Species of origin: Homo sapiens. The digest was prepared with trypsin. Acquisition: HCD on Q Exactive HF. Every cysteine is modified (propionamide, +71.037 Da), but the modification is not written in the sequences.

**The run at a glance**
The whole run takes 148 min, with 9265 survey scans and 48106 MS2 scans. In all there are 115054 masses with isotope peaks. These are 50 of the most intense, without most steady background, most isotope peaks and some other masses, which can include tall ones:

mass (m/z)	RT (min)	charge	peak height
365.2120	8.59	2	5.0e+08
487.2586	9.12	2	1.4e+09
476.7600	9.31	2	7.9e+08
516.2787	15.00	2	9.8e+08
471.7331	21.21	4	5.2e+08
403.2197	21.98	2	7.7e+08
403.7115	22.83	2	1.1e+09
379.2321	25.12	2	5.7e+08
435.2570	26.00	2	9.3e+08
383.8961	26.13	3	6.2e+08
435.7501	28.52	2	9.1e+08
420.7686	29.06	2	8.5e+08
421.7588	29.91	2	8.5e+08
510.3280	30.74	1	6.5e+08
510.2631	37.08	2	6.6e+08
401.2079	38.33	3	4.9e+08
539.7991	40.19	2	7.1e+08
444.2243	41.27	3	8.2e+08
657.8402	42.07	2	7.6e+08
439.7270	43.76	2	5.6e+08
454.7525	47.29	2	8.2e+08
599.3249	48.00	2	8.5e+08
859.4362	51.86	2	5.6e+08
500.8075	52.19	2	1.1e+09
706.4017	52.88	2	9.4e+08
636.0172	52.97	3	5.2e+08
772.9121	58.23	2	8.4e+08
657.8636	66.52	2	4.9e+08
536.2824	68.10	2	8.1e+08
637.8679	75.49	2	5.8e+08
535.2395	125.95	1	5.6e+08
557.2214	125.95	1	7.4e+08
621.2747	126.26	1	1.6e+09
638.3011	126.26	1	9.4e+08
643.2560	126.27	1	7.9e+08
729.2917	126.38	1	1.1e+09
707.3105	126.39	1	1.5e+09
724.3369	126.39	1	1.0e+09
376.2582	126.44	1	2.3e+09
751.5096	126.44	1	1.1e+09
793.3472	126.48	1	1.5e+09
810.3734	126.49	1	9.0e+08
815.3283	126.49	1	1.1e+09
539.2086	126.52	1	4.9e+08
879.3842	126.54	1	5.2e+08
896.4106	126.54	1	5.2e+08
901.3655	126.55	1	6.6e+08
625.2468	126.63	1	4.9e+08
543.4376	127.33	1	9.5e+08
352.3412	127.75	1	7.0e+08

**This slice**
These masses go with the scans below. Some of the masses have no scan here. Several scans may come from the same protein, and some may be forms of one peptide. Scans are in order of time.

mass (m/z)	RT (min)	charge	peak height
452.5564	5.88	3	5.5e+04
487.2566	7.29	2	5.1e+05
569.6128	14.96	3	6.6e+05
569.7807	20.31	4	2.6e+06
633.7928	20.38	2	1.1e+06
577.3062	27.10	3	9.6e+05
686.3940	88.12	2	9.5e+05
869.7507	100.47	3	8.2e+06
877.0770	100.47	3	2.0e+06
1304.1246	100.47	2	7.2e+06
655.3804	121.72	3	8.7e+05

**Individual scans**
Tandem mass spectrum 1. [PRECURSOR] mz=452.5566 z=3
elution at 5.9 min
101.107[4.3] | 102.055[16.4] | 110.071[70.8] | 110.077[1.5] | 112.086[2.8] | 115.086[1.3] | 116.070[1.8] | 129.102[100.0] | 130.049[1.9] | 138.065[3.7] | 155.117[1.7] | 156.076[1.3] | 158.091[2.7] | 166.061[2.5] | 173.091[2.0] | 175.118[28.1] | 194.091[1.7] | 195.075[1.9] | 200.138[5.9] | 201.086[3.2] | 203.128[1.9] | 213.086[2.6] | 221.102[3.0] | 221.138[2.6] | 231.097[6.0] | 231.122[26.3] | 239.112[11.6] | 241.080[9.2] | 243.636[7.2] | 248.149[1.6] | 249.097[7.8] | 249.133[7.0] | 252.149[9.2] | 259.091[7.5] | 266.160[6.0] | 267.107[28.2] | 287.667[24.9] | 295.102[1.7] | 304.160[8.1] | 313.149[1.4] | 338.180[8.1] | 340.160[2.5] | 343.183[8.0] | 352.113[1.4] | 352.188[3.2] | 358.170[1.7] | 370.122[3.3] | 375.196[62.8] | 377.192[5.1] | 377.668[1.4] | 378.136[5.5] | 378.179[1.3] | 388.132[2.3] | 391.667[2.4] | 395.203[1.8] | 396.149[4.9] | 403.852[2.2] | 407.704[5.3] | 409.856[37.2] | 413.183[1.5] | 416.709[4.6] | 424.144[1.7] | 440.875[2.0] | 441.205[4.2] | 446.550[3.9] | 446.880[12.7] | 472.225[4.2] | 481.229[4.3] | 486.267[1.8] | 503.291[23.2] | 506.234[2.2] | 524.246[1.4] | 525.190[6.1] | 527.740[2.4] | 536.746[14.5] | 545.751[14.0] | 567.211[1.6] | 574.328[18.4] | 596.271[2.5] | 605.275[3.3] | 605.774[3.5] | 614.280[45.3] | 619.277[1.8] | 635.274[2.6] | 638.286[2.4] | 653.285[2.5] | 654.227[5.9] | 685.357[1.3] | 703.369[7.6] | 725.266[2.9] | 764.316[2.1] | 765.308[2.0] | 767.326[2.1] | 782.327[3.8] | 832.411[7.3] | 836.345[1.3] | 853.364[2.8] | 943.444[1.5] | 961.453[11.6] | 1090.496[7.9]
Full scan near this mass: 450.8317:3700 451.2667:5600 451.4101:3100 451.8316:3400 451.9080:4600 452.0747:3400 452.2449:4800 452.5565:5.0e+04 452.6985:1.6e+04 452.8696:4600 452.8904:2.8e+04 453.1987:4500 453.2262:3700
ID: KHEEEEAKAER - 99%
Source protein: Proteasome subunit alpha type-4 (PSMA4, P25789)
Ions assigned: imm(H) at 110.07; y_3 at 375.20; y_10²⁺ at 614.28; y_10³⁺ at 409.86; int(HE) at 267.11; y_1 at 175.12; y_5²⁺ at 287.67; y_4 at 503.29; y_5 at 574.33; imm(E) at 102.06; y_9-H2O²⁺ at 536.75; y_9²⁺ at 545.75; precursor-NH3³⁺ at 446.88; y_8 at 961.45; int(HE-CO) at 239.11; int(EE-H2O) at 241.08; y_4²⁺ at 252.15; y_2 at 304.16; y_6-H2O²⁺ at 343.18; y_9 at 1090.50; int(HE-H2O) at 249.10; y_6 at 703.37; int(EE) at 259.09; y_7 at 832.41; y_4-NH3²⁺ at 243.64; b_2-NH3 at 249.13; int(HEEE) at 525.19; b_2 at 266.16; int(EE-CO) at 231.10; int(AK) at 200.14; int(HEE-H2O) at 378.14; y_7-H2O²⁺ at 407.70; b_3-H2O at 377.19; int(HEE) at 396.15; y_7²⁺ at 416.71; y_8²⁺ at 481.23; a_1 at 101.11; y_8-H2O²⁺ at 472.23; precursor-H2O³⁺ at 446.55; b_6 at 782.33; y_10-H2O²⁺ 13C at 605.77; int(EEE-H2O) at 370.12; y_10-H2O²⁺ at 605.28; y_6²⁺ at 352.19; int(EA) at 201.09; imm(R-NH3) at 112.09; b_7 at 853.36; y_1-NH3 at 158.09; b_5-H2O at 635.27; b_5 at 653.29; b_6²⁺ at 391.67; int(EEE) at 388.13; b_4-H2O at 506.23; b_6-H2O at 764.32; int(EA-CO) at 173.09; y_4-NH3 at 486.27; b_3 at 395.20; y_3-NH3 at 358.17; b_2-H2O at 248.15; y_8-H2O at 943.44; b_4 at 524.25; b_3-NH3 at 378.18; y_6-H2O at 685.36; b_7-NH3 at 836.35

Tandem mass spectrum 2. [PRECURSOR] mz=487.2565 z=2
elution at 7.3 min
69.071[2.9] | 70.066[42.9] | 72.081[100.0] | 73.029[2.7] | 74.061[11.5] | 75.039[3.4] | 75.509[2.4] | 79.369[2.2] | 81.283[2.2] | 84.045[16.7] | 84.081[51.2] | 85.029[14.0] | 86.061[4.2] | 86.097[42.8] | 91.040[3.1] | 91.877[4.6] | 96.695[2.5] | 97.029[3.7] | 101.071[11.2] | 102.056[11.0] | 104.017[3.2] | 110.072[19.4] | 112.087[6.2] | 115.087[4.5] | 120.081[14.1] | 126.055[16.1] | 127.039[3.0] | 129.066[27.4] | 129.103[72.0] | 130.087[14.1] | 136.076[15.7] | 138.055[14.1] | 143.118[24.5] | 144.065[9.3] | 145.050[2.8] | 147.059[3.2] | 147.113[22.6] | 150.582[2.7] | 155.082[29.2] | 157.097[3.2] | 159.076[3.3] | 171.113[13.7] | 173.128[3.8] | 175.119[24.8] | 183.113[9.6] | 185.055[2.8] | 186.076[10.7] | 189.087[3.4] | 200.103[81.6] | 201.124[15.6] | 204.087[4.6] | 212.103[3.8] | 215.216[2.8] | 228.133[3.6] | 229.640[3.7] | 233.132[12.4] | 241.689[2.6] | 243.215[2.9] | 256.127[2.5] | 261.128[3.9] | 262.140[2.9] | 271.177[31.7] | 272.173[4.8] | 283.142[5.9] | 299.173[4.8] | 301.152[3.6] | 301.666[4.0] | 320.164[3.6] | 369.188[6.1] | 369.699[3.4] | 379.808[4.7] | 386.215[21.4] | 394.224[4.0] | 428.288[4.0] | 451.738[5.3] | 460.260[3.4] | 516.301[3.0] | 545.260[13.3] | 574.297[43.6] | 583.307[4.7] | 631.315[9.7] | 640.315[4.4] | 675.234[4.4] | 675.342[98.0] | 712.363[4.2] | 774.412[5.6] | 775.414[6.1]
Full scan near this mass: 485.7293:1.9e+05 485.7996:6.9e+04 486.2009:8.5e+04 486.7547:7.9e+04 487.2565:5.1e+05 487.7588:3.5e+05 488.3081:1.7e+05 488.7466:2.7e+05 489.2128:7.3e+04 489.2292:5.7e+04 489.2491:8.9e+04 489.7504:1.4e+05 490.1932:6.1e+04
ID: AGAVTSTPNR - 99%
Source protein: Protein phosphatase 1H (PPM1H, Q9ULR3)
Ions assigned: imm(V) at 72.08; y_6 at 675.34; b_3 at 200.10; y_5 at 574.30; imm(P) at 70.07; a_4 at 271.18; b_2 at 129.07; y_1 at 175.12; int(AV-CO) at 143.12; y_3 at 386.22; int(VT) at 201.12; int(AV) at 171.11; imm(T) at 74.06; a_2 at 101.07; int(VT-H2O) at 183.11; imm(R-NH3) at 112.09; y_3-NH3 at 369.19; y_7 at 774.41; y_9²⁺ at 451.74; b_4 at 299.17; int(PN) at 212.10; int(VT-CO) at 173.13; int(GAV) at 228.13; int(TS) at 189.09

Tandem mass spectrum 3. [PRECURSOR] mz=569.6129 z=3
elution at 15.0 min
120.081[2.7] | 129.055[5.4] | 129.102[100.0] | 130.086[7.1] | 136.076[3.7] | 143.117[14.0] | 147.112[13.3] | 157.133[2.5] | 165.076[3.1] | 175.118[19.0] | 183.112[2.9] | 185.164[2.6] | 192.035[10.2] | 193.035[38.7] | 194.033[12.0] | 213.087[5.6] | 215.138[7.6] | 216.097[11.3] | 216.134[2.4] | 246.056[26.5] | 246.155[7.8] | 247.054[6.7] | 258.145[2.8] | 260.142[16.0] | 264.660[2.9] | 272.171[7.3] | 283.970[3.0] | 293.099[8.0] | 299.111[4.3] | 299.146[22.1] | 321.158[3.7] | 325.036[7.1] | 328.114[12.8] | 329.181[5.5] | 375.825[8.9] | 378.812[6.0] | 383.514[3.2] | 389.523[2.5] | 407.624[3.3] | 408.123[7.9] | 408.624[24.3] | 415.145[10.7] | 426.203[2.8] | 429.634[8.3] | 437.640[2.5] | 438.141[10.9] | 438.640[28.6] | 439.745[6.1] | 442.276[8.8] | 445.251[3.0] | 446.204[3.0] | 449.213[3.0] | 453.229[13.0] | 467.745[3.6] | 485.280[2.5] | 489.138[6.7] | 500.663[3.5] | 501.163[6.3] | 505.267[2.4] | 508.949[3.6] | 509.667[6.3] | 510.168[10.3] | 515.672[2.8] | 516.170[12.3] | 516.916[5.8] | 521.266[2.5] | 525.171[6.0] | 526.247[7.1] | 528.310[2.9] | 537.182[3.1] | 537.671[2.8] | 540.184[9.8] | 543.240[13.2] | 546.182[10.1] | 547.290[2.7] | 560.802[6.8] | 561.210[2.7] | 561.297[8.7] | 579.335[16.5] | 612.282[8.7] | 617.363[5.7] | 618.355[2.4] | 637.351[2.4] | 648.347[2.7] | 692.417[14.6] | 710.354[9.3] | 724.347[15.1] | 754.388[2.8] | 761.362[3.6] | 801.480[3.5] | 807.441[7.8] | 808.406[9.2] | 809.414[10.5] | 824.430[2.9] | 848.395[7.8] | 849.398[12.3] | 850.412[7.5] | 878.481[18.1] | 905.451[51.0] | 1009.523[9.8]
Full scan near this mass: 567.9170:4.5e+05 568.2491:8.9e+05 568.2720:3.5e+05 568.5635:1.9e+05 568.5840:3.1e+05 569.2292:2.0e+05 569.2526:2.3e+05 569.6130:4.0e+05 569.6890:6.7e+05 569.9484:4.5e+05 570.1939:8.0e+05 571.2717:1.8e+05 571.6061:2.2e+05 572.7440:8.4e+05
ID: MKPDDSKPPVYGACK - 99%
Source protein: Fumarylacetoacetase (FAH, P16930)
Ions assigned: y_1-H2O at 129.10; y_8 at 905.45; b_2 at 260.14; y_13²⁺ at 724.35; y_1 at 147.11; y_8²⁺ at 453.23; y_7 at 808.41; y_5 at 612.28; y_1-NH3 at 130.09; y_10²⁺ at 560.80; imm(Y) at 136.08; y_2 at 321.16; y_4 at 449.21

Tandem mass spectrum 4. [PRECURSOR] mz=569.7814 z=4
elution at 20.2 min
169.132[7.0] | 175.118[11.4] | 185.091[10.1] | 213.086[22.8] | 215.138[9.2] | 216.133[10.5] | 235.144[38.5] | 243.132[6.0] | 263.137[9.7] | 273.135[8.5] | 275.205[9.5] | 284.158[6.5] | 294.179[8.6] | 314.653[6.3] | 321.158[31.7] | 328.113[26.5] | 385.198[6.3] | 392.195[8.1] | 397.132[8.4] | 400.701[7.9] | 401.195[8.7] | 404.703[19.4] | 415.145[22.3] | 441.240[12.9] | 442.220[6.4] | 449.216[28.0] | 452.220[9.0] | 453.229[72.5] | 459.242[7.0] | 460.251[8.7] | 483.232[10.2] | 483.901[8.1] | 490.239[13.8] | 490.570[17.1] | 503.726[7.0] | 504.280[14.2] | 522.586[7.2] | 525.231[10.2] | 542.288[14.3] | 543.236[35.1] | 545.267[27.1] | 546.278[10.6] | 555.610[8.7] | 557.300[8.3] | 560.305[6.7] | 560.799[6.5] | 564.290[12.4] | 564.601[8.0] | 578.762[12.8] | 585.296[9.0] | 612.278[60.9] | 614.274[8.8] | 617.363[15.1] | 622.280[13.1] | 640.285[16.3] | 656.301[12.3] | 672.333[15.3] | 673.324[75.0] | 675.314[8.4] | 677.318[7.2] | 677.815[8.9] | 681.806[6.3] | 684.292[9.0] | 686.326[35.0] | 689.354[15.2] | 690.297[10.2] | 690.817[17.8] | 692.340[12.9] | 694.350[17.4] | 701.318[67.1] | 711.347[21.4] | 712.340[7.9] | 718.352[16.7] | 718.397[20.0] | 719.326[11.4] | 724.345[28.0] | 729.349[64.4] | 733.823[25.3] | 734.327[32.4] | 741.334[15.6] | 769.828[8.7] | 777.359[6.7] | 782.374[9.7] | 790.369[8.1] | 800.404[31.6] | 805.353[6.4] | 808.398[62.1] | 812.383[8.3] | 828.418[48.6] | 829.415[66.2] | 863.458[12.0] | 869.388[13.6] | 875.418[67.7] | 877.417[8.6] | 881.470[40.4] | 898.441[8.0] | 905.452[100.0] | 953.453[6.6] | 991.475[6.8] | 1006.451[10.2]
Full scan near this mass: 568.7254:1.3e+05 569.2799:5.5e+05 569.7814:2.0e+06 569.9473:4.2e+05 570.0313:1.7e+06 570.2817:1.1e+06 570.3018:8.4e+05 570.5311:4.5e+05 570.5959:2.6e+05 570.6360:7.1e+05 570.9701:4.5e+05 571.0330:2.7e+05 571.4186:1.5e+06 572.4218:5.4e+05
Against scan 3, the neutral mass is about 569.28 Da heavier. The peaks in common include that scan's y_2, y_4, y_5, y_7, y_8, y_8²⁺ and y_13²⁺. Shifted by that mass: that scan's b_2 to 829.42 (b_7 here).
ID: RPMGQMKPDDSKPPVYGACK - 99%
Source protein: Fumarylacetoacetase (FAH, P16930)
Ions assigned: y_8 at 905.45; a_6 at 673.32; y_8²⁺ at 453.23; b_6 at 701.32; b_7 at 829.42; y_7 at 808.40; y_5 at 612.28; int(PDDSK) at 543.24; b_12²⁺ at 686.33; y_2 at 321.16; y_4 at 449.22; y_13²⁺ at 724.35; int(PDD) at 328.11; int(PDDS) at 415.15; y_6 at 711.35; y_7²⁺ at 404.70; b_13³⁺ 13C at 490.57; b_13³⁺ at 490.24; b_11²⁺ at 622.28; b_10²⁺ at 578.76; y_13³⁺ at 483.23; b_6-NH3 at 684.29; b_12-NH3²⁺ at 677.82; b_15³⁺ at 555.61; int(PPV) at 294.18; b_7-NH3 at 812.38; y_3 at 392.20; b_12-H2O²⁺ at 677.32; b_14³⁺ at 522.59; b_4 at 442.22; b_3 at 385.20
Further peaks fit a co-eluting peptide: LRTEGDGVYTLNDKK, charge 3, m/z 570.30; its peaks: y_2 at 275.21; y_4 at 504.28; b_5 at 557.30; y_5 at 617.36; b_6 at 672.33; b_7 at 729.35; b_8 at 828.42; y_7 at 881.47; b_9 at 991.48

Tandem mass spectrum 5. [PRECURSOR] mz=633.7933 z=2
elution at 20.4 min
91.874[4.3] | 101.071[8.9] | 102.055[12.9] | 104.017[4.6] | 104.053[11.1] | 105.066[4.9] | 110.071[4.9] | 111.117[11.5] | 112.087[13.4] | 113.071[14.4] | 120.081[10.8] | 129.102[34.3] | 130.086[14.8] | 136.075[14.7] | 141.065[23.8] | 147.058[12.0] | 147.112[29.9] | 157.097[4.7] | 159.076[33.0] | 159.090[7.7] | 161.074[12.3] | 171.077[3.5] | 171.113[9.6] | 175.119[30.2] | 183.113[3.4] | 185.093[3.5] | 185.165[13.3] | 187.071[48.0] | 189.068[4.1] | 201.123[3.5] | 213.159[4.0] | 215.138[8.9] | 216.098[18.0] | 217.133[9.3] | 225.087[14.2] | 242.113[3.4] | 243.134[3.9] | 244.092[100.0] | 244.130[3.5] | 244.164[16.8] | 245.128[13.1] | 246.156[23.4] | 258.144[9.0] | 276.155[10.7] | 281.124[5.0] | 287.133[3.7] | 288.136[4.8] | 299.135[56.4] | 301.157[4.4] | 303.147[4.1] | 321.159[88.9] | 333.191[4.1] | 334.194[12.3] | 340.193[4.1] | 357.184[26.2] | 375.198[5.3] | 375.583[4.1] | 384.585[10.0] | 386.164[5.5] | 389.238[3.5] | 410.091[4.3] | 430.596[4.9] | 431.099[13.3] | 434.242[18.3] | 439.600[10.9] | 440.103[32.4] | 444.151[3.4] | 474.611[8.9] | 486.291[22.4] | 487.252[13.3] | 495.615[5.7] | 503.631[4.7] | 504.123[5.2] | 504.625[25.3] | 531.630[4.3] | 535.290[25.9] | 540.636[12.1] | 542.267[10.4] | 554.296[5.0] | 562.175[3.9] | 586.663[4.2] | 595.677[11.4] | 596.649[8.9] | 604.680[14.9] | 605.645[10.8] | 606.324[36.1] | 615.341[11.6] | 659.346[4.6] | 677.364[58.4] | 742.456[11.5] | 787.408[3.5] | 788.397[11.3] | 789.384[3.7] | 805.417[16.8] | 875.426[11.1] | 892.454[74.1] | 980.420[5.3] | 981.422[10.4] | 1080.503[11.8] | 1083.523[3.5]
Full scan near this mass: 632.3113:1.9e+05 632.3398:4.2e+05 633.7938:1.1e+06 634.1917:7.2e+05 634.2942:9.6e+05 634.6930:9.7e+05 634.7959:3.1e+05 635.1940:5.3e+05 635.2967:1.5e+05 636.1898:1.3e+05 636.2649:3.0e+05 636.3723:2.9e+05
ID: GEGMSQAATICK - 99%
Source protein: Fumarylacetoacetase (FAH, P16930)
Ions assigned: b_3 at 244.09; y_2 at 321.16; y_8 at 892.45; y_6 at 677.36; b_2 at 187.07; y_5 at 606.32; y_1-H2O at 129.10; a_2 at 159.08; y_1 at 147.11; y_4 at 535.29; y_3 at 434.24; a_3 at 216.10; y_7 at 805.42; y_1-NH3 at 130.09; imm(E) at 102.06; int(GM-CO) at 161.07; y_7-NH3 at 788.40; y_8-NH3 at 875.43; imm(M) at 104.05; imm(Q) at 101.07; int(TI) at 215.14; int(IC) at 288.14; y_6-H2O at 659.35; y_2-H2O at 303.15; int(GM) at 189.07; int(SQA) at 287.13; y_7-H2O at 787.41; int(AAT) at 244.13; b_5-H2O at 444.15

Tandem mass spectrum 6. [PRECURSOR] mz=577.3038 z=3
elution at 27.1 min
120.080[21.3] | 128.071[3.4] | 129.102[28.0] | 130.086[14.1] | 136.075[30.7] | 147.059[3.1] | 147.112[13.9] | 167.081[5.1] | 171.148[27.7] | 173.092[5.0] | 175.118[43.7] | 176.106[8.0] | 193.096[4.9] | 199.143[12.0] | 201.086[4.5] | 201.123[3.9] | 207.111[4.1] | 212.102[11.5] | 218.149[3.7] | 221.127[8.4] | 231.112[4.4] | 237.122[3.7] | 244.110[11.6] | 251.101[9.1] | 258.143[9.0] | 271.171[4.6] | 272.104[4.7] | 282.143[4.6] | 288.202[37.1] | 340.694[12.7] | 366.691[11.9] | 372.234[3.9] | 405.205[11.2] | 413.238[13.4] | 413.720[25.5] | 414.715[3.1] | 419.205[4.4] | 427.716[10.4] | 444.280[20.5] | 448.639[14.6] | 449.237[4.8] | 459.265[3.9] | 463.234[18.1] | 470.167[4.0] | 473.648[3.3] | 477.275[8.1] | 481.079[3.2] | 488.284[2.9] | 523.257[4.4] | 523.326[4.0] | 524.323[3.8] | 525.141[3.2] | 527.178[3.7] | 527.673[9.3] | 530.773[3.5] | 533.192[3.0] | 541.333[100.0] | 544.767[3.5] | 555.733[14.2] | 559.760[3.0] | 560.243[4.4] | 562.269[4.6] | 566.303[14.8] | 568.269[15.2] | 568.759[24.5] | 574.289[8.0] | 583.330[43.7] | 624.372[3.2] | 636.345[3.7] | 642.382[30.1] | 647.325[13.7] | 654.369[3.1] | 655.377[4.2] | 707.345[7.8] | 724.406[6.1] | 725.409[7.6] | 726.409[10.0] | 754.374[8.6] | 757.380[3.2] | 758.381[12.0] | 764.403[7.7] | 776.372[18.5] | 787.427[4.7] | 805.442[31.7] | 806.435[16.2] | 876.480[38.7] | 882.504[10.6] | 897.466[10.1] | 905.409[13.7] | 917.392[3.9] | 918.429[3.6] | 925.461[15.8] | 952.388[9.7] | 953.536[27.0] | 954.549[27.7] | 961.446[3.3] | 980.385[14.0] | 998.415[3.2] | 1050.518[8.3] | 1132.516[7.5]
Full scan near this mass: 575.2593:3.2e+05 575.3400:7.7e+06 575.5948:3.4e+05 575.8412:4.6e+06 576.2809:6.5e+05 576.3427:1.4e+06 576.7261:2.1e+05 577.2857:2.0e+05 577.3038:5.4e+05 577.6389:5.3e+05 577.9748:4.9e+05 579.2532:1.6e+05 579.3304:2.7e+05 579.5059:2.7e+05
ID: SKRPNPCAYTPPSLK - 90%
Source protein: Protein phosphatase 1 regulatory subunit 1B (PPP1R1B, Q9UD71)
Ions assigned: y_5 at 541.33; b_5 at 583.33; y_8 at 876.48; y_7 at 805.44; imm(Y) at 136.08; y_6 at 642.38; y_1-H2O at 129.10; y_4 at 444.28; b_8²⁺ at 463.23; b_8 at 925.46; b_5-NH3 at 566.30; y_1-NH3 at 130.09; y_1 at 147.11; b_6²⁺ at 340.69; b_7²⁺ at 427.72; a_8 at 897.47; y_9 at 1050.52; y_10²⁺ at 574.29; y_7-H2O at 787.43; int(PPS) at 282.14; y_5²⁺ at 271.17; b_7-NH3²⁺ at 419.21; y_5-H2O at 523.33; b_3 at 372.23; b_9²⁺ at 544.77; y_6-H2O at 624.37

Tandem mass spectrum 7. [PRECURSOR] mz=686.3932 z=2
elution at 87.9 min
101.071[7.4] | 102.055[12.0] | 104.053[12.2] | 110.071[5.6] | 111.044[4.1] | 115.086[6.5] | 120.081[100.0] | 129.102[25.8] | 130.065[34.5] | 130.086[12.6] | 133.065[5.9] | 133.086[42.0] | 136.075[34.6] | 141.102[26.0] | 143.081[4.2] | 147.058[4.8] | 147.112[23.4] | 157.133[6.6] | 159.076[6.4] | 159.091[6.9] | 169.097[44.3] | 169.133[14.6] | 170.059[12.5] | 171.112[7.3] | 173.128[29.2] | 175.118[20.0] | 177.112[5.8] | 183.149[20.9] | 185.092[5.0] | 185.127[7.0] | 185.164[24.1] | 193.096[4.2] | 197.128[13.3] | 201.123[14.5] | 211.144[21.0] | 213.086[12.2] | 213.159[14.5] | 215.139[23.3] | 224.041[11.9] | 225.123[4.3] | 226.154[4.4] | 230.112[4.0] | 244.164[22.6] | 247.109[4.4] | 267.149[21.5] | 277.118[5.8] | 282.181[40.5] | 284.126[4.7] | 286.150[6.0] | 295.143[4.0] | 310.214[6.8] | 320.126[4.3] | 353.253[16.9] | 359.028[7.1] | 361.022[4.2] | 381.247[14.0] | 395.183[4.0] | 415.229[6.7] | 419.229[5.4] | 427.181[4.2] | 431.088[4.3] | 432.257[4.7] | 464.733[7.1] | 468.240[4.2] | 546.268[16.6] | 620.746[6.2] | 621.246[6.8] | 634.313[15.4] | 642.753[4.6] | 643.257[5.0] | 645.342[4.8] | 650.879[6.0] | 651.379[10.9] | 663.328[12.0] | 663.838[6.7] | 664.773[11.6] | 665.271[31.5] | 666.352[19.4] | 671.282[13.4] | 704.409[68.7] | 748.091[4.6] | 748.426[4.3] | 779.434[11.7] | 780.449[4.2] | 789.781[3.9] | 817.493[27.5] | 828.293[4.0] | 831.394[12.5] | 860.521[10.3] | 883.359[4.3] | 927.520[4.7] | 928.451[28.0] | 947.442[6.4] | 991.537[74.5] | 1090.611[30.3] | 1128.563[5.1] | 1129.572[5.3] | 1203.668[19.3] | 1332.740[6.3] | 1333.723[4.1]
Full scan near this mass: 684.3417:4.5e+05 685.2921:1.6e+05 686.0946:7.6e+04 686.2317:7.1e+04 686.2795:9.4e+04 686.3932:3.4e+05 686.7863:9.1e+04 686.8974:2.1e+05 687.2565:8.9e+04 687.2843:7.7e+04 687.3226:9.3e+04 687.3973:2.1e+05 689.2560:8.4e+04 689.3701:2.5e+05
ID: APLVCLPVFVSR - 99%
Source protein: Ester hydrolase C11orf54 (C11orf54, Q9H0W9)
Ions assigned: imm(F) at 120.08; y_8 at 991.54; y_6 at 704.41; b_2 at 169.10; b_3 at 282.18; y_9 at 1090.61; y_7 at 817.49; a_2 at 141.10; y_1 at 175.12; a_4 at 353.25; b_4 at 381.25; int(PLV) at 310.21; y_11²⁺ at 650.88

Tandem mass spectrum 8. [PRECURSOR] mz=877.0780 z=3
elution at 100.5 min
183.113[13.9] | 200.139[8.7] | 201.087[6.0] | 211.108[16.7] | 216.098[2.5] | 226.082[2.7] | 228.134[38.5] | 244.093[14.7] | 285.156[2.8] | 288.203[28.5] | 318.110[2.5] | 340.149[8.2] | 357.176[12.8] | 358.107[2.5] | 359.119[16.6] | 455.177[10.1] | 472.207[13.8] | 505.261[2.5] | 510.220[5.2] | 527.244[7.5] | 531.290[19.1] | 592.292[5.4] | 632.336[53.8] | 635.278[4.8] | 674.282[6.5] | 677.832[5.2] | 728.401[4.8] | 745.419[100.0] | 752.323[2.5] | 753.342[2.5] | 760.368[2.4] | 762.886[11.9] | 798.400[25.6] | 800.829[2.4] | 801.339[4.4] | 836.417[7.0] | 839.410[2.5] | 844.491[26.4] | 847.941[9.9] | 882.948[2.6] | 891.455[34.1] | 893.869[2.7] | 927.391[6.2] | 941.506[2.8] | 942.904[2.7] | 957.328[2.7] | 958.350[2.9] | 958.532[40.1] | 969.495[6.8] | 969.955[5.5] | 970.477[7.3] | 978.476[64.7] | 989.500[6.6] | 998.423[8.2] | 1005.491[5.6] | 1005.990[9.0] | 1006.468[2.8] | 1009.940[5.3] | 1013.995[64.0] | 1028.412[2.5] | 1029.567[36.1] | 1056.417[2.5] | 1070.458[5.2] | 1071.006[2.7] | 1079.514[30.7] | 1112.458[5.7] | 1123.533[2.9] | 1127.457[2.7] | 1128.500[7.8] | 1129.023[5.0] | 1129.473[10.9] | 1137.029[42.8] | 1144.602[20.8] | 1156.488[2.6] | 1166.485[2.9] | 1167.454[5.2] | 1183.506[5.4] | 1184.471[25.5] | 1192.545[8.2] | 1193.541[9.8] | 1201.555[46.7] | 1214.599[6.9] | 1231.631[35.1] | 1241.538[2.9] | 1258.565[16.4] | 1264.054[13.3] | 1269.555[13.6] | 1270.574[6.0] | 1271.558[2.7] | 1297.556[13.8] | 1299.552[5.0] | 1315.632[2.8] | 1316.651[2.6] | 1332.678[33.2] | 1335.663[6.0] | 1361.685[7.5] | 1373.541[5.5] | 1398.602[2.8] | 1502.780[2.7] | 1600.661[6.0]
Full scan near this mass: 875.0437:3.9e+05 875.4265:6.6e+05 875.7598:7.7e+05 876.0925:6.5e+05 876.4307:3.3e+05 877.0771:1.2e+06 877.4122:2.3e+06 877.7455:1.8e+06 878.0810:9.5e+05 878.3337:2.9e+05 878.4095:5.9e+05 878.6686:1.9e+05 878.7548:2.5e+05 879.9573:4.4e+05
ID: none found

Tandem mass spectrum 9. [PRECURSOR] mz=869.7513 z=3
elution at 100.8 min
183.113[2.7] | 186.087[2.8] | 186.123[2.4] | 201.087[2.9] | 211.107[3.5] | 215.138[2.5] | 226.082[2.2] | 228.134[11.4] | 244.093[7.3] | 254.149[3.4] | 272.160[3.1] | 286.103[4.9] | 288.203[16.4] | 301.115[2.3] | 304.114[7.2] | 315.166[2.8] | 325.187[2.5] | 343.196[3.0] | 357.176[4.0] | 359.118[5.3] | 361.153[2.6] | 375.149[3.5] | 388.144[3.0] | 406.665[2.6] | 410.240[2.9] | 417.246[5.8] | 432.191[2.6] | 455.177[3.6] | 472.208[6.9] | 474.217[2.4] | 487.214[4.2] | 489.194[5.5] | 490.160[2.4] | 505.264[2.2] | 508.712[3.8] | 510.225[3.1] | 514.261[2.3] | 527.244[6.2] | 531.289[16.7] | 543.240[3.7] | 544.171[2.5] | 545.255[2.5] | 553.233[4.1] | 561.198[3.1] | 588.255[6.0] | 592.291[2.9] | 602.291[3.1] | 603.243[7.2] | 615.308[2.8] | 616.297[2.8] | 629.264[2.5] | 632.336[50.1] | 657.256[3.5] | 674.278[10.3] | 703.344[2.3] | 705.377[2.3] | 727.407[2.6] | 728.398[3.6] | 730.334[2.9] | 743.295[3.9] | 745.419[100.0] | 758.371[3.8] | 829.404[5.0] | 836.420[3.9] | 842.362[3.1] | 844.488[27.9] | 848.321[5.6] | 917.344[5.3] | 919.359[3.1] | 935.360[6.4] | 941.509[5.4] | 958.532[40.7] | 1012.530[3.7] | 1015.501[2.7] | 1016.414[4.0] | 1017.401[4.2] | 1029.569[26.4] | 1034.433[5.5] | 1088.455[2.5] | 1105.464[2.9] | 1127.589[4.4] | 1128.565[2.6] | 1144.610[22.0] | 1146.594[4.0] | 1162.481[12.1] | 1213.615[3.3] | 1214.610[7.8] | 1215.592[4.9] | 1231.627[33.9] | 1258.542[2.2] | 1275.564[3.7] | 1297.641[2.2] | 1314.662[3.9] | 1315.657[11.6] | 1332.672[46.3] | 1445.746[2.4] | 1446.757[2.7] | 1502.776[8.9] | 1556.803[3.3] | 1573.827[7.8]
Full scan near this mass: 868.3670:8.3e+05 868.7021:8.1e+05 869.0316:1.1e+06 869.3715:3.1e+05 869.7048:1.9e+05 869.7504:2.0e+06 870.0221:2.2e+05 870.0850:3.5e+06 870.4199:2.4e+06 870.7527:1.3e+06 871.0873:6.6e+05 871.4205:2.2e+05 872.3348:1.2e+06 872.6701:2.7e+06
ID: LNEDMACSVAGITSDANVLTNELR - 99%
Source protein: Proteasome subunit alpha type-4 (PSMA4, P25789)
Ions assigned: y_6 at 745.42; y_5 at 632.34; y_12 at 1332.67; y_8 at 958.53; y_11 at 1231.63; y_7 at 844.49; y_9 at 1029.57; y_4 at 531.29; y_2 at 288.20; b_11 at 1162.48; y_12-NH3 at 1315.66; b_2 at 228.13; b_6 at 674.28; y_14 at 1502.78; y_11-NH3 at 1214.61; y_15 at 1573.83; int(NE) at 244.09; b_5 at 603.24; int(TSD) at 304.11; b_4 at 472.21; b_8 at 935.36; y_3 at 417.25; b_7 at 848.32; b_9 at 1034.43; y_8-NH3 at 941.51; int(NED) at 359.12; b_8-H2O at 917.34; int(TSD-H2O) at 286.10; b_9-NH3 at 1017.40; b_3 at 357.18; b_9-H2O at 1016.41; y_12-H2O at 1314.66; b_12 at 1275.56; y_9-NH3 at 1012.53; y_6-NH3 at 728.40; b_4-NH3 at 455.18; int(TSDA) at 375.15; b_2-NH3 at 211.11; b_6-NH3 at 657.26; int(GIT-H2O) at 254.15; y_15-NH3 at 1556.80; y_11-H2O at 1213.62; int(GIT) at 272.16; int(AGIT) at 343.20; int(SDAN) at 388.14; b_10 at 1105.46; y_5-NH3 at 615.31; int(AN) at 186.09; int(SVAG) at 315.17; y_13 13C at 1446.76; y_6-H2O at 727.41; int(CSV) at 361.15; int(ACSV) at 432.19; int(IT) at 215.14; int(NEDM) at 490.16; y_13 at 1445.75; int(DAN) at 301.12; y_4-NH3 at 514.26; int(NE-H2O) at 226.08; b_12-NH3 at 1258.54

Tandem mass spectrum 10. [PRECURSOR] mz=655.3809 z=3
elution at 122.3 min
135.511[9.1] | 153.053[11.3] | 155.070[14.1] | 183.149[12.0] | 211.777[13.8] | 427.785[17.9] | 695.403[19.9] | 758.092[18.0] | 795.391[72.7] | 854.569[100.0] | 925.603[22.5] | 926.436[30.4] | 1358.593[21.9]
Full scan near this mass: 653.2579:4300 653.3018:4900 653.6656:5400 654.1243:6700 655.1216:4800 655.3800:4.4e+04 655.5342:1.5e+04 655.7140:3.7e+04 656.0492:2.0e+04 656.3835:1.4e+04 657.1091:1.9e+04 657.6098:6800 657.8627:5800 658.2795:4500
ID: INQDPQVMLAPLISIALK - 60%
Source protein: Phosphoglucomutase-1 (PGM1, P36871), if the peptide is right
Ions assigned: y_8 at 854.57; b_7 at 795.39; b_8 at 926.44; y_9 at 925.60; y_8²⁺ at 427.79

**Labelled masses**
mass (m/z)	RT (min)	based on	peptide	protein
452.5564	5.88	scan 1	KHEEEEAKAER	PSMA4
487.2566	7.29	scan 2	AGAVTSTPNR	PPM1H
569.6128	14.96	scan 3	MKPDDSKPPVYGACK	FAH
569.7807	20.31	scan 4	RPMGQMKPDDSKPPVYGACK	FAH
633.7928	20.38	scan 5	GEGMSQAATICK	FAH
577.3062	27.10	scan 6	SKRPNPCAYTPPSLK	PPP1R1B
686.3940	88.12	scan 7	APLVCLPVFVSR	C11orf54
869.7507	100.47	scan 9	LNEDMACSVAGITSDANVLTNELR	PSMA4
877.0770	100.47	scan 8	no label	-
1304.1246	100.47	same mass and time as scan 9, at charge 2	LNEDMACSVAGITSDANVLTNELR	PSMA4
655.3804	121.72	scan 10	INQDPQVMLAPLISIALK (uncertain)	PGM1, if the peptide is right

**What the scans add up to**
- Scans 1 and 9: 2 peptides of Proteasome subunit alpha type-4 (PSMA4, P25789). These scans cover residues 68-91 and 239-249 of its 261 residues.
- Scans 3, 4 and 5: 3 peptides of Fumarylacetoacetase (FAH, P16930). These scans cover residues 175-194 and 305-316 of its 419 residues.